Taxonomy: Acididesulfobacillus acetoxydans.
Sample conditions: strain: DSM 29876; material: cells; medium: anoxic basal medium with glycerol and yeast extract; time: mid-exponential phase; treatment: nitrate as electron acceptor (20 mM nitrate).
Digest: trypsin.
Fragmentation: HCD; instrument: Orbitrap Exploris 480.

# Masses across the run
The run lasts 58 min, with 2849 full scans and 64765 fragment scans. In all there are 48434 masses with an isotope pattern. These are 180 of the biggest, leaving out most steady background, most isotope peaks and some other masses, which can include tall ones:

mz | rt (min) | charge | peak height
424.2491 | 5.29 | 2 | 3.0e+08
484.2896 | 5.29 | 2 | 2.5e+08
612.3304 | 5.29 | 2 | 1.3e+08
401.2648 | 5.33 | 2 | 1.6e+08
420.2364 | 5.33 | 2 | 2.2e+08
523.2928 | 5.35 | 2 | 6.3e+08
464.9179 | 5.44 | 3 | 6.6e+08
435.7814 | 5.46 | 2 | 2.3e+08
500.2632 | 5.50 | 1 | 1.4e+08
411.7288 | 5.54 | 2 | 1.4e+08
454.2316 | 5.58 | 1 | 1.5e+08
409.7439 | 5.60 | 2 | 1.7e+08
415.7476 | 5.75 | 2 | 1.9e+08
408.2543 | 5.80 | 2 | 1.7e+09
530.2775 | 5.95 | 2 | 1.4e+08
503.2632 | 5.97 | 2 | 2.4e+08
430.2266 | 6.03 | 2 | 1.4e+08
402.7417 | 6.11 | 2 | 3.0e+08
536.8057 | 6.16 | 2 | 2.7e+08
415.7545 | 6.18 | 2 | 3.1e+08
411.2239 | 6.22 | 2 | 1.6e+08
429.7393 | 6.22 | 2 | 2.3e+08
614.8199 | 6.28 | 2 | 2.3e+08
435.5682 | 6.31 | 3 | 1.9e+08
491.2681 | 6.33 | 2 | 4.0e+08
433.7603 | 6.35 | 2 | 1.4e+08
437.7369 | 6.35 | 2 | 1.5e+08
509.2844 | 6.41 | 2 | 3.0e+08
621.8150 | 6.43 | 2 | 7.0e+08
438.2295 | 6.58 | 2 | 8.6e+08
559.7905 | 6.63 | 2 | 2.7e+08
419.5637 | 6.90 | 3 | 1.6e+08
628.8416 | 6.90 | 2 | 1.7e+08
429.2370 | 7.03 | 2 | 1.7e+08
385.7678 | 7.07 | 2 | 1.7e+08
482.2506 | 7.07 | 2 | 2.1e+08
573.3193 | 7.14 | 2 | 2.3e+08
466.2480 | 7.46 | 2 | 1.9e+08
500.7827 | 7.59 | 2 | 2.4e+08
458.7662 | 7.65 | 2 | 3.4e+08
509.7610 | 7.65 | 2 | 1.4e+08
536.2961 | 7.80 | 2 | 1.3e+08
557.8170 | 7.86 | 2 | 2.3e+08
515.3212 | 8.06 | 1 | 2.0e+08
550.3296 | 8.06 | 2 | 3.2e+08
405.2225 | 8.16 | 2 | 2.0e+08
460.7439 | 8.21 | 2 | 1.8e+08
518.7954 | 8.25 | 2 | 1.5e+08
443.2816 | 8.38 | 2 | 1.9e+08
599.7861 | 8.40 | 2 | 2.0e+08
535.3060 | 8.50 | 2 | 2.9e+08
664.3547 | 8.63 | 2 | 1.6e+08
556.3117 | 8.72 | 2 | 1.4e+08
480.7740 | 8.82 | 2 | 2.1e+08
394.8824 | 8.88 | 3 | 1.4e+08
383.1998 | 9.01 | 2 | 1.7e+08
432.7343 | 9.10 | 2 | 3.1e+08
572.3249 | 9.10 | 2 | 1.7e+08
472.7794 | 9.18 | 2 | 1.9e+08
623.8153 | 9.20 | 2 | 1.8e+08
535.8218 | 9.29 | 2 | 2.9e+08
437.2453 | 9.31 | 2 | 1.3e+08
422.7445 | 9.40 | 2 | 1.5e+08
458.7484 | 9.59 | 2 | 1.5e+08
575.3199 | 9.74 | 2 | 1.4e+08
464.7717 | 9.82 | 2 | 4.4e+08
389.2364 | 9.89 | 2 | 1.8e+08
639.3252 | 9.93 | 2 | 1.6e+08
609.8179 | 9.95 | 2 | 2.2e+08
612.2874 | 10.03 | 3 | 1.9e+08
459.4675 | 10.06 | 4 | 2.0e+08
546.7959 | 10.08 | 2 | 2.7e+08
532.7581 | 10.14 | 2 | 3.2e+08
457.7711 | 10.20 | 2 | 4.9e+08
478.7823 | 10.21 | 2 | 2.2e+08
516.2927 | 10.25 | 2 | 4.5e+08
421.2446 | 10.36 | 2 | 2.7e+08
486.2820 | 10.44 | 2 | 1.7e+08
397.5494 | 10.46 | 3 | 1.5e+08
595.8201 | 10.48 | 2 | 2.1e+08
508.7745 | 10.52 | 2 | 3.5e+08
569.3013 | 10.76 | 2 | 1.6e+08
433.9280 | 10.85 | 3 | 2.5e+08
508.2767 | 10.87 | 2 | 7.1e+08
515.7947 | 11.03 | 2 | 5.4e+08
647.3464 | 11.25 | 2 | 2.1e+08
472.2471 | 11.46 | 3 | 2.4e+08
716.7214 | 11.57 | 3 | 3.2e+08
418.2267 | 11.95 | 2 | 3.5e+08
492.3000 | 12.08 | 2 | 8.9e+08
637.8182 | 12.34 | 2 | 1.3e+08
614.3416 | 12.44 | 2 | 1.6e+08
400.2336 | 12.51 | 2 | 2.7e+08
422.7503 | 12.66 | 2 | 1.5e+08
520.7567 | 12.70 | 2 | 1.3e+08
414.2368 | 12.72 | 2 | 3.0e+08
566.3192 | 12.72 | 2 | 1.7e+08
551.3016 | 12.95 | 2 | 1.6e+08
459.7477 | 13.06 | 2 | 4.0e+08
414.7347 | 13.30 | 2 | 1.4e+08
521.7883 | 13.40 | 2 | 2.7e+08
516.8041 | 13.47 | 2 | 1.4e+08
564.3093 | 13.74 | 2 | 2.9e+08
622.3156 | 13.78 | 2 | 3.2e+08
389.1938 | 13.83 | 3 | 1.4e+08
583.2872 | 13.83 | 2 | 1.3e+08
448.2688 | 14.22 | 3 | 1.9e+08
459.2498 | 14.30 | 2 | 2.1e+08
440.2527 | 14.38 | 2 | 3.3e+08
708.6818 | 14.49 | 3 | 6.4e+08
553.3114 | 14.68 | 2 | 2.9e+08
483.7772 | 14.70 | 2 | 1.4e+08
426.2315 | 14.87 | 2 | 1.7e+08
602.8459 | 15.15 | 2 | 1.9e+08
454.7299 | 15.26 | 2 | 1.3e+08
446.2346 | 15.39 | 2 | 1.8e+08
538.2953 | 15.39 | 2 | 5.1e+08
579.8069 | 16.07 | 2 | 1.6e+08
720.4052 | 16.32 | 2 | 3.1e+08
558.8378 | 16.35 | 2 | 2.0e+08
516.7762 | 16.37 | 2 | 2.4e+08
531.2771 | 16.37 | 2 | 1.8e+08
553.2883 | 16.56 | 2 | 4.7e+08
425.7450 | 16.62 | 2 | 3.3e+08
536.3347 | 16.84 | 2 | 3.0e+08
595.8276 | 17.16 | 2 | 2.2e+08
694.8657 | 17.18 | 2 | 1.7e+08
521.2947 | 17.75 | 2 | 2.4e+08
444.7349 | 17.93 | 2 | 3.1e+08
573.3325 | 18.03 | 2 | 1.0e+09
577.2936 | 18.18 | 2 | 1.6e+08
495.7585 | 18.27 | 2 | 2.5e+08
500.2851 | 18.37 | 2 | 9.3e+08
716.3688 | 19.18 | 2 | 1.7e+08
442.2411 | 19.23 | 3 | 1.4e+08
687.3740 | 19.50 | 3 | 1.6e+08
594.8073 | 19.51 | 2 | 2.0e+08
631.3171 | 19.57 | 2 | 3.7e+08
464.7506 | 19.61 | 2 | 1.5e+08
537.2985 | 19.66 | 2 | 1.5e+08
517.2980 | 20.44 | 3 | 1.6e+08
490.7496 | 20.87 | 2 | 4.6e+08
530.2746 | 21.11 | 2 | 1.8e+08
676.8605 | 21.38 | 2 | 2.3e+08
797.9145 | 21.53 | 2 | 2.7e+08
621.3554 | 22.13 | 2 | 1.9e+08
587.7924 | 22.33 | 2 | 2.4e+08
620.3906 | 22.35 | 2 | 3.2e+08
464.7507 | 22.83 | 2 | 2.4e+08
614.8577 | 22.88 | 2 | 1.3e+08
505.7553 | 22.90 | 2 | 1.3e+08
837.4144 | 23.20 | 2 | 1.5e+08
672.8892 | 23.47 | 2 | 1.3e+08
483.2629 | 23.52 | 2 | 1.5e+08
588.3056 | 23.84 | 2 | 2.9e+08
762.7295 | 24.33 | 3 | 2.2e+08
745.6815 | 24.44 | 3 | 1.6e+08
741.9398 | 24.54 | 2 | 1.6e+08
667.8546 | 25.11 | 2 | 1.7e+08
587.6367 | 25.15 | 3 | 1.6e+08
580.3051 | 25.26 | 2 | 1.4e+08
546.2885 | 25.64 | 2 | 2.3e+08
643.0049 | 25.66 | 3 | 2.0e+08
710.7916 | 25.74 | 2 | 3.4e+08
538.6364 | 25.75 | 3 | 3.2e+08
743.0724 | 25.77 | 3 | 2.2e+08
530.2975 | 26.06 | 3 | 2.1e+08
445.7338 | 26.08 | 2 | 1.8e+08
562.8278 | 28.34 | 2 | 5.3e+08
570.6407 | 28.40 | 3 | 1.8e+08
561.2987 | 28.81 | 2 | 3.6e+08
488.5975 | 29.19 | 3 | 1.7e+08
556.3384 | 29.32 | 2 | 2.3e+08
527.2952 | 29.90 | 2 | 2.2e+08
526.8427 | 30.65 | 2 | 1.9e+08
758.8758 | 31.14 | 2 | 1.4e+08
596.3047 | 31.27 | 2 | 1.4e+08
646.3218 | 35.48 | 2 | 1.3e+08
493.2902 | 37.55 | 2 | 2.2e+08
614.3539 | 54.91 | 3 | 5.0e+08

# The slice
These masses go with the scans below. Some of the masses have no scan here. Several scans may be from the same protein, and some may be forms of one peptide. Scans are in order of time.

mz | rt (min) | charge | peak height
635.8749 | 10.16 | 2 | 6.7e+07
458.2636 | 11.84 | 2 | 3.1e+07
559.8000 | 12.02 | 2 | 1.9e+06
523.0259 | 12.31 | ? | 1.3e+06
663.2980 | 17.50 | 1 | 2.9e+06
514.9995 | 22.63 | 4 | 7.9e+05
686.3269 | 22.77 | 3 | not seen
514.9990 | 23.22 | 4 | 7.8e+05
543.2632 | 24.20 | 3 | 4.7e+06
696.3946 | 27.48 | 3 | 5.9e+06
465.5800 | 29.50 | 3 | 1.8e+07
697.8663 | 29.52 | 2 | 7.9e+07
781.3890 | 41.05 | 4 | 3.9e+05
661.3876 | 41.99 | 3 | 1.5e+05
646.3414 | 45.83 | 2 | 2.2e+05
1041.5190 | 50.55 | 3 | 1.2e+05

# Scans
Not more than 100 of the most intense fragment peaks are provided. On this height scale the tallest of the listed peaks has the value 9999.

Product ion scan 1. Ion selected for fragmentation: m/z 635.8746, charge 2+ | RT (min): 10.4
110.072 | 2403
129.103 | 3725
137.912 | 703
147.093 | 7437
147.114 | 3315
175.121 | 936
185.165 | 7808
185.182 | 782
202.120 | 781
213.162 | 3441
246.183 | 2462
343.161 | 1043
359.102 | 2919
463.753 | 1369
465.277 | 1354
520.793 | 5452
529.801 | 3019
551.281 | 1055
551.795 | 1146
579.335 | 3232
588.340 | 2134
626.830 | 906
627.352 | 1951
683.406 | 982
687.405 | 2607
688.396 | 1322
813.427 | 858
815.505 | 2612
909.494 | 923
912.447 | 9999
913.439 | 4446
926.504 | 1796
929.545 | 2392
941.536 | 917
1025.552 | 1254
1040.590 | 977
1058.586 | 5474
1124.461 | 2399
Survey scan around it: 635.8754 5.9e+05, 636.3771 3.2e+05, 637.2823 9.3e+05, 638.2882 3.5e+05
Peak labels:
ion	m/z
y1-H2O	129.103
y1	147.114
a2	185.165
b2	213.162
y2	246.183
int(VEN)	343.161
b8++	463.753
y8++	465.277
y9-H2O++	520.793
y9++	529.801
y10++	579.335
y5	588.340
prec-NH3++	627.352
b6	683.406
y6	687.405
y7	815.505
b8	926.504
y8	929.545
b9	1025.552
y9-H2O	1040.590
y9	1058.586
ID: LVENKVNEVVK (prob. 0.99)
From: Anaerobic nitric oxide reductase flavorubredoxin (DEACI_1566, A0A8S0WYQ5)

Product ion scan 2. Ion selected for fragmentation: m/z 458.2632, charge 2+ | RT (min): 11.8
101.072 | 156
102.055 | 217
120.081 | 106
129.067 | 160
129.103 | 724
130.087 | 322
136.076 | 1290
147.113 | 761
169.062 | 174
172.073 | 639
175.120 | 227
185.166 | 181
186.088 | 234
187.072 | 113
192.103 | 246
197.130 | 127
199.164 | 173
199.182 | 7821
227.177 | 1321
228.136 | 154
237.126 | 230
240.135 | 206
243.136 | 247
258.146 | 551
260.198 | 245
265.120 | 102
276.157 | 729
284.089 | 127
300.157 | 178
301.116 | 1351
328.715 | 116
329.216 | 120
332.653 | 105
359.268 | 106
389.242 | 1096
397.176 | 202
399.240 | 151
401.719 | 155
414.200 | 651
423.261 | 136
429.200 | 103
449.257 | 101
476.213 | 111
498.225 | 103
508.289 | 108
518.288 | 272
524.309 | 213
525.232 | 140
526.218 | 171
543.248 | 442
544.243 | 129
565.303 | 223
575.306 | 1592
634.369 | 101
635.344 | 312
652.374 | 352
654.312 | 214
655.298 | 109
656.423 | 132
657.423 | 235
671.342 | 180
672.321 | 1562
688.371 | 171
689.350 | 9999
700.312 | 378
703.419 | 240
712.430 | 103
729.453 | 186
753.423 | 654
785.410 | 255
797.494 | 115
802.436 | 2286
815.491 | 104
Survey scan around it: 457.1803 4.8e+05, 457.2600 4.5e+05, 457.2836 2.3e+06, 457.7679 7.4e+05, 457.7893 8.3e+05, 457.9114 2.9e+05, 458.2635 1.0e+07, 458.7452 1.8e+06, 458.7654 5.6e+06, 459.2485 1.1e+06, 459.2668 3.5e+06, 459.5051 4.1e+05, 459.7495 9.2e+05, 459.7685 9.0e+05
Peak labels:
ion	m/z
Imm-E	102.055
y1-H2O	129.103
y1-NH3	130.087
y1	147.113
int(GE-H2O)	169.062
int(NG)	172.073
int(GE)	187.072
a2	199.182
b2	227.177
int(IN)	228.136
int(EL)	243.136
y2-H2O	258.146
y2	276.157
int(GEL)	300.157
int(NGE)	301.116
y3	389.242
y7++	401.719
int(INGE)	414.200
int(GELE)	429.200
prec-H2O++	449.257
y4	518.288
y5	575.306
y6-H2O	671.342
y6-NH3	672.321
y6	689.350
y7-NH3	785.410
y7	802.436
ID: LINGELEK (prob. 0.99)
From: Anaerobic nitric oxide reductase flavorubredoxin (DEACI_1566, A0A8S0WYQ5)

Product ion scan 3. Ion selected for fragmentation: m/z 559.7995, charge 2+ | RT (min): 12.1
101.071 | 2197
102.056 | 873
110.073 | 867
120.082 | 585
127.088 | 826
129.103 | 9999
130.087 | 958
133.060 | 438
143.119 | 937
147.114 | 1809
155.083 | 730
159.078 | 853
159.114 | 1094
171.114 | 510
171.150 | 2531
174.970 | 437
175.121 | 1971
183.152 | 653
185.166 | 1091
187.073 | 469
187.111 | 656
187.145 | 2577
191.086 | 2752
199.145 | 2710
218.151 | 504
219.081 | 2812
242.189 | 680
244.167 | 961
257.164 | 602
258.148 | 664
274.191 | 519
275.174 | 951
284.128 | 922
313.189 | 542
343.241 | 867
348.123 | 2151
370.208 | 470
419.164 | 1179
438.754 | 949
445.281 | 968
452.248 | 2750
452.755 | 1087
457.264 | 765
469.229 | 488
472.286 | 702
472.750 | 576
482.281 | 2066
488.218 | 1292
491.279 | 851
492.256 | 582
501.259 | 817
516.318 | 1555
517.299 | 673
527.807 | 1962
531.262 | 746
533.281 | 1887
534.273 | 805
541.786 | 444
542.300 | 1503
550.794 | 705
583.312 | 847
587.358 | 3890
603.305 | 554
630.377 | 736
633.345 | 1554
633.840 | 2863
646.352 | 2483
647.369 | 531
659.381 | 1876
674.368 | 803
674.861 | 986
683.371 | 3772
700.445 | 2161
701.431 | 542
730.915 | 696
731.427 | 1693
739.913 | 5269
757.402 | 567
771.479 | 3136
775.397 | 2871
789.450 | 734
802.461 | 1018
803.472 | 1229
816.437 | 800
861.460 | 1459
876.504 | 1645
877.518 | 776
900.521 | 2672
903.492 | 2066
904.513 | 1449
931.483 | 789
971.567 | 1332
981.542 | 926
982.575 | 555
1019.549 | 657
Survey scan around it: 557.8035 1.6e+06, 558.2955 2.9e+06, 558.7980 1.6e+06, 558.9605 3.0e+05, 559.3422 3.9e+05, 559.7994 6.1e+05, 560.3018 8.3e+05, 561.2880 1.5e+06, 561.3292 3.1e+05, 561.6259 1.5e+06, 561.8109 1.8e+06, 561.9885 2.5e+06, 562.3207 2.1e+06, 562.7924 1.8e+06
Peak labels:
ion	m/z
Imm-Q	101.071
Imm-E	102.056
y1-H2O	129.103
y1-NH3	130.087
y1	147.114
b2-CH4SO	155.083
a2	191.086
b2	219.081
y2-H2O	257.164
y2-NH3	258.148
y2	275.174
b3-CH4SO	284.128
int(IAAG)	313.189
b3	348.123
b4	419.164
y4	445.281
y5	516.318
prec-CH4SO++	527.807
prec-H2O++	550.794
y6	587.358
y7	700.445
y8	771.479
y9	900.521
y10	971.567
ID: M(+15.99)AEAIAAGIQK (prob. 0.99)
From: Anaerobic nitric oxide reductase flavorubredoxin (DEACI_1566, A0A8S0WYQ5)

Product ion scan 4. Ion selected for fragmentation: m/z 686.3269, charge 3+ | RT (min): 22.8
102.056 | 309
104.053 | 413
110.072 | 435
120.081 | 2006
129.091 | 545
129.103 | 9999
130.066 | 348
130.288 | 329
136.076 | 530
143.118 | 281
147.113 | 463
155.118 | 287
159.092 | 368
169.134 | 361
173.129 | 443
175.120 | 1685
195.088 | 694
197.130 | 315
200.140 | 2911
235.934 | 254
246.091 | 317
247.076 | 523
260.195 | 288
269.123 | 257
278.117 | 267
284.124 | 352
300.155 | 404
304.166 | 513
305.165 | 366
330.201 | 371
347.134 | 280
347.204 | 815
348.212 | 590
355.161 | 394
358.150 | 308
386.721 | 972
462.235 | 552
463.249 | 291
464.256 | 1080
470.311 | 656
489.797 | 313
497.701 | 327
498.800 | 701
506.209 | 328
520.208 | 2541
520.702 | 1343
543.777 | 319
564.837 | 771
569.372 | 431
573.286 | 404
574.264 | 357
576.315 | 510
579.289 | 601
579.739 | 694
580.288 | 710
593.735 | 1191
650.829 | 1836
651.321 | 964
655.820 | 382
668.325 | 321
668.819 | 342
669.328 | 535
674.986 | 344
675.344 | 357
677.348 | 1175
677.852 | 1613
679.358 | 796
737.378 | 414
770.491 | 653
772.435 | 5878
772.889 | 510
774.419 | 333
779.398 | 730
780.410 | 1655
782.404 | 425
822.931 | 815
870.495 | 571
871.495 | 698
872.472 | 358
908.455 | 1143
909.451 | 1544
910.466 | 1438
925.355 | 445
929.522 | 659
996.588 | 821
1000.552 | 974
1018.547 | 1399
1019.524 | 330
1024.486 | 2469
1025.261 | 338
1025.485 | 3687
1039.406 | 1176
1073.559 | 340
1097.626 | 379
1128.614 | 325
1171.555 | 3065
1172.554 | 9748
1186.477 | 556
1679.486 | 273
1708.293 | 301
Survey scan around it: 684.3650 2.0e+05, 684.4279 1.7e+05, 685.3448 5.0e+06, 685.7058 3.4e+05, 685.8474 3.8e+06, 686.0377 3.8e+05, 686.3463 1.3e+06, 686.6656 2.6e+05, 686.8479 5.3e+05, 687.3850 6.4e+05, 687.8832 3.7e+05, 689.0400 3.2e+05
Peak labels:
ion	m/z
Imm-E	102.056
Imm-H	110.072
Imm-F	120.081
Imm-Y	136.076
Imm-W	159.092
y1	175.120
b2	195.088
b3	358.150
y7++	386.721
b8++	520.208
y5	576.315
b9++	593.735
y7	772.435
y13-H2O++	772.889
y8	871.495
b7	925.355
y9-H2O	1000.552
b8	1039.406
b9	1186.477
ID: GHYHEDWNFVPVKTGDR (prob. 0.99)
From: Anaerobic nitric oxide reductase flavorubredoxin (DEACI_1566, A0A8S0WYQ5)

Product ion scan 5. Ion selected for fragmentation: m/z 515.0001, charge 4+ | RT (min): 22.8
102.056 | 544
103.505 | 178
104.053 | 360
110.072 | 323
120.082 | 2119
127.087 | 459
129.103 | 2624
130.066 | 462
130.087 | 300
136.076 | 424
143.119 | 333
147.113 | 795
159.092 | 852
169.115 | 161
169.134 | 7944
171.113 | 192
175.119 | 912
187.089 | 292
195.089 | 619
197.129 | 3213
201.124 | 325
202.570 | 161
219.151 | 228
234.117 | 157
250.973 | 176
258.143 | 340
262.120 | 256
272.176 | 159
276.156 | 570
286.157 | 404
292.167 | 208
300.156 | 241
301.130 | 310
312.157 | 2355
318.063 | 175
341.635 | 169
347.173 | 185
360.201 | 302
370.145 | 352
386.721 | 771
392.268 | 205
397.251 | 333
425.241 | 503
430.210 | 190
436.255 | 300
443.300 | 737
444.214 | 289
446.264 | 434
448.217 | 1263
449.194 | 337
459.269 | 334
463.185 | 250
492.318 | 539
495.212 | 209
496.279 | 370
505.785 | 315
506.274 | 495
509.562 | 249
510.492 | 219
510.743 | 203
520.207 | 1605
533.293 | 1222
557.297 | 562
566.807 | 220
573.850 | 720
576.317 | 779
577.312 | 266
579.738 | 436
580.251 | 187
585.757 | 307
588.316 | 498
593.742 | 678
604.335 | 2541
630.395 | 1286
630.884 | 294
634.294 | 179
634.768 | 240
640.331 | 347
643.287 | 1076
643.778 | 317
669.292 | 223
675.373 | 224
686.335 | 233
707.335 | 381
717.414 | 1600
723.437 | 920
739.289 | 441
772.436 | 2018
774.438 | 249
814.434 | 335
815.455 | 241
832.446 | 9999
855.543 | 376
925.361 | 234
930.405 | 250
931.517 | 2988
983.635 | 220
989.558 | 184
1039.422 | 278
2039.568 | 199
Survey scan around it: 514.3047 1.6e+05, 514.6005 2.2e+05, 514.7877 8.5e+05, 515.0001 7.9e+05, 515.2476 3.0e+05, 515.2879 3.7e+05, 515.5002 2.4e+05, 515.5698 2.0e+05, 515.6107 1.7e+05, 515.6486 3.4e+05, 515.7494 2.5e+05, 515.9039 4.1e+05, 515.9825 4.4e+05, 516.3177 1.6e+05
The same neutral mass as scan 4, in a different charge state and at about the same time. Shared peaks include that scan's b2, b7, b8++, b9++, y1, y5, y7 and y7++.
Peak labels:
ion	m/z
Imm-E	102.056
Imm-H	110.072
Imm-F	120.082
Imm-Y	136.076
Imm-W	159.092
y1	175.119
b2	195.089
y3	347.173
b6++	370.145
y7++	386.721
y4-H2O	430.210
y8++	436.255
y4	448.217
b7++	463.185
b4	495.212
prec-H2O++++	510.492
prec-NH3++++	510.743
b8++	520.207
y10++	566.807
y5	576.317
b9++	593.742
b10-NH3++	634.768
y6	675.373
b6	739.289
y7	772.436
b7	925.361
ID: GHYHEDWNFVPVKTGDR (prob. 0.99)
From: Anaerobic nitric oxide reductase flavorubredoxin (DEACI_1566, A0A8S0WYQ5)

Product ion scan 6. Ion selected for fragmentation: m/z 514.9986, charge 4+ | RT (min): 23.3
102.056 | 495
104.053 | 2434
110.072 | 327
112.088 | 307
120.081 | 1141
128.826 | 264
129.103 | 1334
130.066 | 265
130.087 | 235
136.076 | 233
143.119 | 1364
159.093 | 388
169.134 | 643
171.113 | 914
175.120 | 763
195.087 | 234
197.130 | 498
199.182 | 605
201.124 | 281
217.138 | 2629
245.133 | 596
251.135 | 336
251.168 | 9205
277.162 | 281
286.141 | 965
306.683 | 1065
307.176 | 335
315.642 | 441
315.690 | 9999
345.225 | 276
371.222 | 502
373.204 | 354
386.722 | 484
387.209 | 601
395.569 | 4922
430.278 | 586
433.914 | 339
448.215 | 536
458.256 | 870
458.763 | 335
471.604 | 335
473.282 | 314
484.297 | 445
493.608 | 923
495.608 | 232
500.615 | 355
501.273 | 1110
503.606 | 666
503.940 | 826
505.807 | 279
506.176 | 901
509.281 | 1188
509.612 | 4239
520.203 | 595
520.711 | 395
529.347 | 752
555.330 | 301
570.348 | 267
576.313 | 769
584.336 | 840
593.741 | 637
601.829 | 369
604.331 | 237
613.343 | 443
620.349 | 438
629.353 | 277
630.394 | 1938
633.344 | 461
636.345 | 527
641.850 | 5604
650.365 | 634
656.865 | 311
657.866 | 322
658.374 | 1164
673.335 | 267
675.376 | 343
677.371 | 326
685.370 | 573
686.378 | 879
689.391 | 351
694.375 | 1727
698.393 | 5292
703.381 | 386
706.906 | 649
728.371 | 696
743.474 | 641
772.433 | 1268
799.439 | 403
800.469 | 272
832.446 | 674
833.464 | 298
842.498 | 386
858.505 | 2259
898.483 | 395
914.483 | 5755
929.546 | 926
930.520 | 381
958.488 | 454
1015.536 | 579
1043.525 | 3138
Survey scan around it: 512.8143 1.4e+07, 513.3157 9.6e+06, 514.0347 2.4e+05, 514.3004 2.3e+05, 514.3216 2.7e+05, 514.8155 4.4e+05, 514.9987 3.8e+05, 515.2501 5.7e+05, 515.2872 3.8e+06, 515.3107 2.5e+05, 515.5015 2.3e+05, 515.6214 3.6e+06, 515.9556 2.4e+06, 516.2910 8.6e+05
Same precursor as scan 5 and at about the same time. Shared peaks include scan 5's b8++, b9++, y1, y4, y5, y6, y7 and y7++.
Peak labels:
ion	m/z
Imm-E	102.056
Imm-H	110.072
Imm-R-NH3	112.088
Imm-F	120.081
Imm-Y	136.076
Imm-W	159.093
y1	175.120
b2	195.087
y7++	386.722
y4	448.215
y9-NH3++	501.273
b8++	520.203
y5	576.313
b9++	593.741
y6	675.376
y7	772.433
ID: GHYHEDWNFVPVKTGDR (prob. 0.90)
From: Anaerobic nitric oxide reductase flavorubredoxin (DEACI_1566, A0A8S0WYQ5)

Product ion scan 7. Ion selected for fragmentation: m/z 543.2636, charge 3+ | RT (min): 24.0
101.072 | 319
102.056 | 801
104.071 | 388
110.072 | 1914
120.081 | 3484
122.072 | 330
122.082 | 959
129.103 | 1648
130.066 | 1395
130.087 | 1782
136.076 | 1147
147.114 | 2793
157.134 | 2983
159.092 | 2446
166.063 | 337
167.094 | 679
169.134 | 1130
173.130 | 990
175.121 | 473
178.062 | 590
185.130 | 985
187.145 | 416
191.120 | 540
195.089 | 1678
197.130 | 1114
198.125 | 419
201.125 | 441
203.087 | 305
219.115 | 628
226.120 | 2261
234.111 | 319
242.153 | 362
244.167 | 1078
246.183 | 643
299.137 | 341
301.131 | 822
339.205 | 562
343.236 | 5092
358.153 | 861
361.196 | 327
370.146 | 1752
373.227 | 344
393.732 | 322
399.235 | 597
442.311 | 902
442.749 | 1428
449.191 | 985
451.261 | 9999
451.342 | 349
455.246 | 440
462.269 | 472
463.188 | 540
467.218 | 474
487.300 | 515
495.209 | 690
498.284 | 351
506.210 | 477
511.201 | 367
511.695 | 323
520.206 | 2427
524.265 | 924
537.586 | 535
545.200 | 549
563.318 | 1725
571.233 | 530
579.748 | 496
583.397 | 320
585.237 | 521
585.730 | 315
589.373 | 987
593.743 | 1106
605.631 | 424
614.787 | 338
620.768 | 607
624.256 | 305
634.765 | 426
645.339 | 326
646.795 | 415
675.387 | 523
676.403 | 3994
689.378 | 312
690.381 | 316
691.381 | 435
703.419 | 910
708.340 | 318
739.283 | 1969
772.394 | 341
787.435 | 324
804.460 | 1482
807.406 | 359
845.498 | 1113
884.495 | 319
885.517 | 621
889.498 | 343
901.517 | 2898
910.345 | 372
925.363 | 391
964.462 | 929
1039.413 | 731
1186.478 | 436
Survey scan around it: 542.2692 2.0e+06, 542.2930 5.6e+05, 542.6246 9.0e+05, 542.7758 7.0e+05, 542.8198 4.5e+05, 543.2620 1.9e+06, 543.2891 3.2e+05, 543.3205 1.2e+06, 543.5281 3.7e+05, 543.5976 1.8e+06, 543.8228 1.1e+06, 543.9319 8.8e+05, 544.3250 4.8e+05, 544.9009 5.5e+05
Against scan 4, this peptide measures about 429.19 Da lighter. The peaks in common include that scan's b2, b3, b7, b8, b8++, b9 and b9++. Moved by the same mass: scan 4's y7 to 343.236 (y3 here).
Peak labels:
ion	m/z
Imm-E	102.056
Imm-H	110.072
Imm-F	120.081
y1-H2O	129.103
y1-NH3	130.087
Imm-Y	136.076
y1	147.114
Imm-W	159.092
a2	167.094
b2	195.089
y2	246.183
y3	343.236
b3	358.153
b6++	370.146
b7++	463.188
a4	467.218
b4	495.209
b8-H2O++	511.201
b8-NH3++	511.695
b8++	520.206
prec-NH3+++	537.586
int(YHED)	545.200
y5	589.373
b9++	593.743
b5	624.256
b10-NH3++	634.765
y6	703.419
y11-H2O++	708.340
b6	739.283
y7	889.498
b7	925.363
b8	1039.413
b9	1186.478
ID: GHYHEDWNFVPVK (prob. 0.99)
From: Anaerobic nitric oxide reductase flavorubredoxin (DEACI_1566, A0A8S0WYQ5)
Looks chimeric with: ALPQLTSLSR, 2+, precursor 543.32. Ions: y1 175.121, b2 185.130, y4 462.269, y5 563.318, y6 676.403, y7 804.460, y8 901.517

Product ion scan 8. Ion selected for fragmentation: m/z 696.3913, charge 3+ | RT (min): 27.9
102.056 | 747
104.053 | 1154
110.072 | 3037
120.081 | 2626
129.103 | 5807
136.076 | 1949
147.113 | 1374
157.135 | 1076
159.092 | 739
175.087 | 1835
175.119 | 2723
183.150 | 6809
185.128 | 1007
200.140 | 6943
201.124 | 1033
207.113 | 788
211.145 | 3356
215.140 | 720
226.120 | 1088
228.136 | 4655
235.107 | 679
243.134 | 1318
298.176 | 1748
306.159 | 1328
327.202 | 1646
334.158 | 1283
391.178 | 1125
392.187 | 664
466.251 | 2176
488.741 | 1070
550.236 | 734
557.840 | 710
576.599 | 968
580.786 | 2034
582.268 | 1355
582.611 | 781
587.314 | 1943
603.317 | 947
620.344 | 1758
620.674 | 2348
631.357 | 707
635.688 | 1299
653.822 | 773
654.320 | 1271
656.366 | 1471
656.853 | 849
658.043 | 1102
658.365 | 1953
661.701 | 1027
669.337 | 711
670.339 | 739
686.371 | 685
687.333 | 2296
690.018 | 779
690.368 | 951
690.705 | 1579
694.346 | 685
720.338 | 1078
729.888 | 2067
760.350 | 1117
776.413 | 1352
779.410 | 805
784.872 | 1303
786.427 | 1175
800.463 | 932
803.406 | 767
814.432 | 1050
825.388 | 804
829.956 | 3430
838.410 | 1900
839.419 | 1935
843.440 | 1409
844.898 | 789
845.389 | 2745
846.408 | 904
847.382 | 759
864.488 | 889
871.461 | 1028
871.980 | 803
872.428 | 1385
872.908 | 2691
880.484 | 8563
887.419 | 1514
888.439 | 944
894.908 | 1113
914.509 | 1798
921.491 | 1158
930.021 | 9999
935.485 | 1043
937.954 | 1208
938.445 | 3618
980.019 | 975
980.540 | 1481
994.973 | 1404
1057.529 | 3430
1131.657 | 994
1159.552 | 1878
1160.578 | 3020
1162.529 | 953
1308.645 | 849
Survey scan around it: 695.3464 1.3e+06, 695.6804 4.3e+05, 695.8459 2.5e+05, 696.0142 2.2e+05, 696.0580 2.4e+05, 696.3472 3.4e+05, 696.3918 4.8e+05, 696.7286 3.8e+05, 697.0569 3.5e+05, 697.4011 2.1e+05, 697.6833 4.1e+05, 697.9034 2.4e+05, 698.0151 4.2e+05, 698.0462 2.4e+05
Peak labels:
ion	m/z
Imm-E	102.056
Imm-H	110.072
Imm-F	120.081
y1	175.119
a2	200.140
b2	228.136
b3	327.202
y16+++	620.344
y16+++ isotope	620.674
y11++	656.366
y17+++	658.043
prec-NH3+++	690.368
prec-NH3+++ isotope	690.705
y12++	729.888
y13++	786.427
y14++	829.956
y15-H2O++	871.461
y15++	880.484
y16-NH3++	921.491
y16++	930.021
ID: NIVTSLFKHERIETTAAR picked at isotope +1 (prob. 0.90)
From: Large ribosomal subunit protein bL17 (rplQ, A0A8S0W6V1)

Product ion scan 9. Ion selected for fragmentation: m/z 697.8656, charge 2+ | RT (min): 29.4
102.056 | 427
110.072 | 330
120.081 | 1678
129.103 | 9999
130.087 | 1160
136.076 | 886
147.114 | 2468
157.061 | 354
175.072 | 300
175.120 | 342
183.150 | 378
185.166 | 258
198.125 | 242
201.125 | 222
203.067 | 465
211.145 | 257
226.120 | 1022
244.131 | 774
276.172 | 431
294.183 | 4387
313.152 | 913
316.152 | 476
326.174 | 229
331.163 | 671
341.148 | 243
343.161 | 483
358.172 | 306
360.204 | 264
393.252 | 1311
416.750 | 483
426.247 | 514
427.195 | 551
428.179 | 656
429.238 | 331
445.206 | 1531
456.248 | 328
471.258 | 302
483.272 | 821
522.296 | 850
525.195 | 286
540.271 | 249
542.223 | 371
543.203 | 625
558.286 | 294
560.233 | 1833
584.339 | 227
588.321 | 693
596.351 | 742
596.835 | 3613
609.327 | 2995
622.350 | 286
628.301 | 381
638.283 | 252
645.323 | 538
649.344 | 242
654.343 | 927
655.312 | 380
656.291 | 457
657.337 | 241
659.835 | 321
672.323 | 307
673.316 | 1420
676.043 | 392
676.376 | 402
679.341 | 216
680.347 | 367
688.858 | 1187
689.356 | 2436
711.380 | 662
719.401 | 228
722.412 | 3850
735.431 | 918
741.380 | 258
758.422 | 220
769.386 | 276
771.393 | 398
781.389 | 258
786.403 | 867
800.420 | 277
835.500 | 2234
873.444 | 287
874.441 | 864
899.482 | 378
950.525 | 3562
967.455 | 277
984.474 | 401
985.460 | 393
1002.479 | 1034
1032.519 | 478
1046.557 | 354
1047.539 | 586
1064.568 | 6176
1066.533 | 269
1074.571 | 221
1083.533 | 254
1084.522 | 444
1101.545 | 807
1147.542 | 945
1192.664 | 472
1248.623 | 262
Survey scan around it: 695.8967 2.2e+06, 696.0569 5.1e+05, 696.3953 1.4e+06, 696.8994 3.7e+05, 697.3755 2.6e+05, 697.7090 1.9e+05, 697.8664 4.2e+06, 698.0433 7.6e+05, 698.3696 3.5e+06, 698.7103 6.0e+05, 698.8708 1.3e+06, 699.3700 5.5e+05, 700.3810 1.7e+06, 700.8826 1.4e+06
Peak labels:
ion	m/z
Imm-E	102.056
Imm-F	120.081
y1-H2O	129.103
y1-NH3	130.087
y1	147.114
a2	175.072
int(LS)	201.125
b2	203.067
int(DK)	244.131
y2-H2O	276.172
y2	294.183
b3-H2O	313.152
int(SEV)	316.152
b3	331.163
int(NDI)	343.161
int(DKN)	358.172
y3	393.252
b4-H2O	427.195
b4-NH3	428.179
int(DILS)	429.238
b4	445.206
int(NDIL)	456.248
int(KNDI)	471.258
y4	522.296
b5-H2O	542.223
b5-NH3	543.203
b5	560.233
y10-NH3++	588.321
y10++	596.835
y5	609.327
a6	645.323
y11++	654.343
b6-H2O	655.312
b6-NH3	656.291
b6	673.316
prec-H2O++	688.858
prec-NH3++	689.356
y6	722.412
b7	786.403
y7	835.500
b8	873.444
y8	950.525
b9-H2O	984.474
b9-NH3	985.460
b9	1002.479
y9-H2O	1046.557
y9-NH3	1047.539
y9	1064.568
b10-H2O	1083.533
b10-NH3	1084.522
b10	1101.545
y10	1192.664
b11	1248.623
ID: SDKNDILSEVFK (prob. 0.99)
From: Anaerobic nitric oxide reductase flavorubredoxin (DEACI_1566, A0A8S0WYQ5)
Looks chimeric with: KVHAWIPIDGTYDLGPGPR, 3+, precursor 698.04. Ions: y1 175.120, y4 426.247, y5 483.272, y6 596.351, b5 622.350, y7 711.380, b6 735.431, y8 874.441, y10 1032.519, y11 1147.542

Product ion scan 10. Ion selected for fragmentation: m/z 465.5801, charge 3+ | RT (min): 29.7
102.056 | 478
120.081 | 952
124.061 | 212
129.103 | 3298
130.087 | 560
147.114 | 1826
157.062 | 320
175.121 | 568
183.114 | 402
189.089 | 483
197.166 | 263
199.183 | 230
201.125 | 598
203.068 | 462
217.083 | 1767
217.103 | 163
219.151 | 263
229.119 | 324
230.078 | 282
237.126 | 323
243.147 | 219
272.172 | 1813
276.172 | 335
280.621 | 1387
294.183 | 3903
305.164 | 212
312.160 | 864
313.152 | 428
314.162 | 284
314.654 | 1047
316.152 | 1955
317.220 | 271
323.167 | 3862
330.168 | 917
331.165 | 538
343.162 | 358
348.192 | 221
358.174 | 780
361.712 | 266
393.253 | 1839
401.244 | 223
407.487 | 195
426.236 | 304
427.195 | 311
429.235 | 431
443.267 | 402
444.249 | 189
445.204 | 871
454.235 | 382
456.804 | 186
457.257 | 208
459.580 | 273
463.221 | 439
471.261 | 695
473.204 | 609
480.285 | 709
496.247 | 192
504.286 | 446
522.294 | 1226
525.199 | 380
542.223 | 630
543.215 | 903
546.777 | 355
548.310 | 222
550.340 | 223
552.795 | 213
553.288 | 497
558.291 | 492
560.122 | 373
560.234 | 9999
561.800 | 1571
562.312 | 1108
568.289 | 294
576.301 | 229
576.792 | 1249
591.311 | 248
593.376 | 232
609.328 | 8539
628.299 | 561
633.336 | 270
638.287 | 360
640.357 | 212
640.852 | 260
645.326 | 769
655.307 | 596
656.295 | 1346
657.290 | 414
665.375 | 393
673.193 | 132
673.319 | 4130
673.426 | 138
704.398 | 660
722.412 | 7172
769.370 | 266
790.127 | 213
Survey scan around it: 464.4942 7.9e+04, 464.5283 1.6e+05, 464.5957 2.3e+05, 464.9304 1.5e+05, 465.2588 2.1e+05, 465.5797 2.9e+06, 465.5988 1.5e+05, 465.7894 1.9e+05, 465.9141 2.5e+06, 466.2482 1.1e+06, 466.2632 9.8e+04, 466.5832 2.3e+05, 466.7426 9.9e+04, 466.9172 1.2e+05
The same neutral mass as scan 9, in a different charge state and at about the same time. The peaks in common include scan 9's b5, b6, y1, y2, y3, y4, y5 and y6.
Peak labels:
ion	m/z
Imm-E	102.056
Imm-F	120.081
y1-H2O	129.103
y1-NH3	130.087
y1	147.114
int(LS-H2O)	183.114
int(SE-CO)	189.089
int(LS)	201.125
b2	203.068
int(SE)	217.083
int(DI)	229.119
int(ND)	230.078
int(KN)	243.147
y2-H2O	276.172
b5++	280.621
y2	294.183
y5++	305.164
b3-H2O	313.152
int(SEV)	316.152
int(LSE)	330.168
b3	331.165
int(NDI)	343.162
int(DKN)	358.174
y6++	361.712
y3	393.253
b4-H2O	427.195
int(DILS)	429.235
b4	445.204
prec-H2O+++	459.580
int(SEVF)	463.221
int(KNDI)	471.261
int(DKND)	473.204
y4-H2O	504.286
y4	522.294
b5-H2O	542.223
b5	560.234
y5-H2O	591.311
y5	609.328
a6	645.326
b6-H2O	655.307
b6-NH3	656.295
b6	673.319
y6-H2O	704.398
y6	722.412
b7-NH3	769.370
ID: SDKNDILSEVFK (prob. 0.99)
From: Anaerobic nitric oxide reductase flavorubredoxin (DEACI_1566, A0A8S0WYQ5)

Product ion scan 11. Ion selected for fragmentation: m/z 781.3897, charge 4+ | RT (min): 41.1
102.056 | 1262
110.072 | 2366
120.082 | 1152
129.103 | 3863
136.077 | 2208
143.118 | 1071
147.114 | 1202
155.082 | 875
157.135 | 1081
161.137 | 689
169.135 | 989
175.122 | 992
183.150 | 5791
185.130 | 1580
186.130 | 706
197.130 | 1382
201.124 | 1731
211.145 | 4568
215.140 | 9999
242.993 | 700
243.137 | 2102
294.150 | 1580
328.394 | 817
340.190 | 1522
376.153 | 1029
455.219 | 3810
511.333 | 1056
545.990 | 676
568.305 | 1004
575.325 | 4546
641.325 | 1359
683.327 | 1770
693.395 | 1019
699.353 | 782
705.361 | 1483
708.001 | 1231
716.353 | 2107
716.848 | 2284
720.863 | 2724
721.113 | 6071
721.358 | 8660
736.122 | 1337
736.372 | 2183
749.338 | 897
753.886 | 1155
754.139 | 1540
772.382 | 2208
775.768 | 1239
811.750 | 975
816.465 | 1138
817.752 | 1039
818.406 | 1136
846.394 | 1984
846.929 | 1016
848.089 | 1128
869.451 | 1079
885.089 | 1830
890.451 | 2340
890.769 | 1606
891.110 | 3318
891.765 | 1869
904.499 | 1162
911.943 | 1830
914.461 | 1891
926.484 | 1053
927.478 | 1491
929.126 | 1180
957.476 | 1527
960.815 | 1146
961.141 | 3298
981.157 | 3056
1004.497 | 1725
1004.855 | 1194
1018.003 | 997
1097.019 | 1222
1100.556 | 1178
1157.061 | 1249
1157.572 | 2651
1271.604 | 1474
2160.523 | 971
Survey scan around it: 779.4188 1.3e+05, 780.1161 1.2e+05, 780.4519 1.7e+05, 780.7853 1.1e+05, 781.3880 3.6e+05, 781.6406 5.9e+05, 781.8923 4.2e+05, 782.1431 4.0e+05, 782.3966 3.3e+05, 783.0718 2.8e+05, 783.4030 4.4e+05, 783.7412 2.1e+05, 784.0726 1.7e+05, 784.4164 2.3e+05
Peak labels:
ion	m/z
a1	102.056
Imm-H	110.072
y1-H2O	129.103
Imm-Y	136.077
y1	147.114
a2	215.140
b2	243.137
y2	294.150
b3	340.190
int(PLED)	455.219
int(PLEDI)	568.305
y5	575.325
y18+++	641.325
int(PLEDID)	683.327
y14++	720.863
y8	816.465
y24+++	890.769
y24+++ isotope	891.110
y17++	911.943
y26+++	960.815
y26+++ isotope	961.141
y19++	1018.003
y21++	1157.061
y21++ isotope	1157.572
ID: EIPLEDIDYIVMNHVEGDHSGALPALM(+15.99)K (prob. 0.90)
From: Anaerobic nitric oxide reductase flavorubredoxin (DEACI_1566, A0A8S0WYQ5)

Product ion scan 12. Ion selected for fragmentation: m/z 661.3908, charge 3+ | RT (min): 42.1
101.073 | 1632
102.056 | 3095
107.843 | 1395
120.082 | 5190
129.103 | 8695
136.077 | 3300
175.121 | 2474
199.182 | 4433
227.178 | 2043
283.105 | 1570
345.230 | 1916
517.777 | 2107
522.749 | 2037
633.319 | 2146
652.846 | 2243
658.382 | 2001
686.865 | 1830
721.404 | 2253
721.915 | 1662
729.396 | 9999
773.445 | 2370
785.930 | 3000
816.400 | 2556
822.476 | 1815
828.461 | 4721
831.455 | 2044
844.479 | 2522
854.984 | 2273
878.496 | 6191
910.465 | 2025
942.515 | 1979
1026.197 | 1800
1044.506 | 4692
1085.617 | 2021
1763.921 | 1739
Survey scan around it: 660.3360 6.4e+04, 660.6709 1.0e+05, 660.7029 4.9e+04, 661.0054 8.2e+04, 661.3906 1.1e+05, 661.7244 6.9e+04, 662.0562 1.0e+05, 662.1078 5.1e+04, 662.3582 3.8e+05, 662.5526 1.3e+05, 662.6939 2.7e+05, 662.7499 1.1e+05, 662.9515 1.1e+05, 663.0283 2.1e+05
Peak labels:
ion	m/z
Imm-E	102.056
y1	175.121
a2	199.182
b2	227.178
y3	345.230
y7	773.445
y8	844.479
y17++	878.496
y11	1085.617
ID: LINGELEKAGIALLSDGLR (prob. 0.90)
From: Anaerobic nitric oxide reductase flavorubredoxin (DEACI_1566, A0A8S0WYQ5)

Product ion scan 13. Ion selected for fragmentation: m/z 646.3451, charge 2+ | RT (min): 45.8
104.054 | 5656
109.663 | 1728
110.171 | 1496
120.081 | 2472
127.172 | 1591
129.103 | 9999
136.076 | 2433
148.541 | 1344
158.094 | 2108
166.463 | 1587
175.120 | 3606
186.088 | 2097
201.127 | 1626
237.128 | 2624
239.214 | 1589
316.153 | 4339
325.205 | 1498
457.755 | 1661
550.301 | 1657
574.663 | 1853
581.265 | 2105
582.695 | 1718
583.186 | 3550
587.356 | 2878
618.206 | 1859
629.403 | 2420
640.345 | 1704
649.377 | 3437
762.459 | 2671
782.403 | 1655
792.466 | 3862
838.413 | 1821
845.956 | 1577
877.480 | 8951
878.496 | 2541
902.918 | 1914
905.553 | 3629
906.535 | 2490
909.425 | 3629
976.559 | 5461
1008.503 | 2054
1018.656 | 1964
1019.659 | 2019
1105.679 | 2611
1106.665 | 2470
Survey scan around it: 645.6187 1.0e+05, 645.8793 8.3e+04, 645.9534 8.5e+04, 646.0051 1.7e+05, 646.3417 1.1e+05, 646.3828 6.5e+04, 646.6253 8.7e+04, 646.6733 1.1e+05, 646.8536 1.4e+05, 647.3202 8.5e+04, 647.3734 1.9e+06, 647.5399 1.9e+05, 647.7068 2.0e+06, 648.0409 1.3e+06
Peak labels:
ion	m/z
Imm-F	120.081
y1-NH3	158.094
y1	175.120
b3	316.153
y4	550.301
y5	649.377
y6	762.459
y7	877.480
y8	976.559
ID: SDIVDIVDIFR (prob. 0.90)
From: Acetolactate synthase small subunit (DEACI_2361, A0A8S0WP53)
Looks chimeric with: NASLIYDILLR, 2+, precursor 645.88. Ions: b2 186.088, y5 629.403, y6 792.466, y7 905.553, y9 1105.679

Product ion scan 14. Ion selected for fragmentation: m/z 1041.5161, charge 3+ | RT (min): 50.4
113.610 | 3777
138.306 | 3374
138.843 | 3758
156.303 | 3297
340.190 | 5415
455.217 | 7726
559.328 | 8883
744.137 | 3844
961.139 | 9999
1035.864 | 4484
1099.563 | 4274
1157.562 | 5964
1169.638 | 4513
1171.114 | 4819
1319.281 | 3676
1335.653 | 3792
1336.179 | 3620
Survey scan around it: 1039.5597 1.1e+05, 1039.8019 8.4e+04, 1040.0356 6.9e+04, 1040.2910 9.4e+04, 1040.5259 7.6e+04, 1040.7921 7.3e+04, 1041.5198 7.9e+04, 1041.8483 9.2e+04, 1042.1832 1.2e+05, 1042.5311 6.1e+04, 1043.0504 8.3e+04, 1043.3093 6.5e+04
Peak labels:
ion	m/z
b3	340.190
int(PLED)	455.217
y5	559.328
y24++	1335.653
ID: EIPLEDIDYIVM(+15.99)NHVEGDHSGALPALMK (prob. 0.60)
From: Anaerobic nitric oxide reductase flavorubredoxin (DEACI_1566, A0A8S0WYQ5), if the peptide is right

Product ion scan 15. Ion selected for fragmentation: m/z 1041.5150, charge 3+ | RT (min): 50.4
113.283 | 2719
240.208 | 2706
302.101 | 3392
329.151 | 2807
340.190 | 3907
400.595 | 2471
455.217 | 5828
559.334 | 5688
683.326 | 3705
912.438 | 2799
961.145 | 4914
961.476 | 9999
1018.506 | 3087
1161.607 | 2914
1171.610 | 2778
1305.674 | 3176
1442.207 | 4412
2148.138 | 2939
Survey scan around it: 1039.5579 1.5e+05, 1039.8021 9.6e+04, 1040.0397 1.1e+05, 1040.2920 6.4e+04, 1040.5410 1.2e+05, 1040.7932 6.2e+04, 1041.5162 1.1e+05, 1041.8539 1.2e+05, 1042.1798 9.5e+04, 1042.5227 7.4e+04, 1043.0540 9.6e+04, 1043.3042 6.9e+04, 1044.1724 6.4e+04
Peak labels:
ion	m/z
b3	340.190
int(PLED)	455.217
y5	559.334
int(PLEDID)	683.326
y18++	961.476
ID: EIPLEDIDYIVM(+15.99)NHVEGDHSGALPALMK (prob. 0.60)
From: Anaerobic nitric oxide reductase flavorubredoxin (DEACI_1566, A0A8S0WYQ5), if the peptide is right

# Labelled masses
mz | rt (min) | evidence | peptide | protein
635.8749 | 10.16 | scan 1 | LVENKVNEVVK | Anaerobic nitric oxide reductase flavorubredoxin (A0A8S0WYQ5)
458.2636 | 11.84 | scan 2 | LINGELEK | Anaerobic nitric oxide reductase flavorubredoxin (A0A8S0WYQ5)
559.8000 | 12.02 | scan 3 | M(+15.99)AEAIAAGIQK | Anaerobic nitric oxide reductase flavorubredoxin (A0A8S0WYQ5)
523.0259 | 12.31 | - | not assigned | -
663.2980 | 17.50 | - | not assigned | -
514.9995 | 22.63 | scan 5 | GHYHEDWNFVPVKTGDR | Anaerobic nitric oxide reductase flavorubredoxin (A0A8S0WYQ5)
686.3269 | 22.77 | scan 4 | GHYHEDWNFVPVKTGDR | Anaerobic nitric oxide reductase flavorubredoxin (A0A8S0WYQ5)
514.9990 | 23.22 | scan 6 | GHYHEDWNFVPVKTGDR | Anaerobic nitric oxide reductase flavorubredoxin (A0A8S0WYQ5)
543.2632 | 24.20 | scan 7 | GHYHEDWNFVPVK | Anaerobic nitric oxide reductase flavorubredoxin (A0A8S0WYQ5)
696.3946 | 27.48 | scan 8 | NIVTSLFKHERIETTAAR picked at isotope +1 | rplQ
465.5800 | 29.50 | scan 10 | SDKNDILSEVFK | Anaerobic nitric oxide reductase flavorubredoxin (A0A8S0WYQ5)
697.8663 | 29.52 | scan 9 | SDKNDILSEVFK | Anaerobic nitric oxide reductase flavorubredoxin (A0A8S0WYQ5)
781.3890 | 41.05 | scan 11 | EIPLEDIDYIVMNHVEGDHSGALPALM(+15.99)K | Anaerobic nitric oxide reductase flavorubredoxin (A0A8S0WYQ5)
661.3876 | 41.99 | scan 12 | LINGELEKAGIALLSDGLR | Anaerobic nitric oxide reductase flavorubredoxin (A0A8S0WYQ5)
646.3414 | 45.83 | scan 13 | SDIVDIVDIFR | Acetolactate synthase small subunit (A0A8S0WP53)
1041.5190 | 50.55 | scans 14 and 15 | EIPLEDIDYIVM(+15.99)NHVEGDHSGALPALMK (uncertain) | Anaerobic nitric oxide reductase flavorubredoxin (A0A8S0WYQ5), if the peptide is right

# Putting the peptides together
- Scans 1, 2, 3, 4, 5, 6, 7, 9, 10, 11 and 12: 8 peptides of Anaerobic nitric oxide reductase flavorubredoxin (DEACI_1566, A0A8S0WYQ5). These scans cover residues 66-93, 112-128, 203-213, 266-276, 291-302 and 353-371 of its 396 residues. Scans 14 and 15 may belong here too.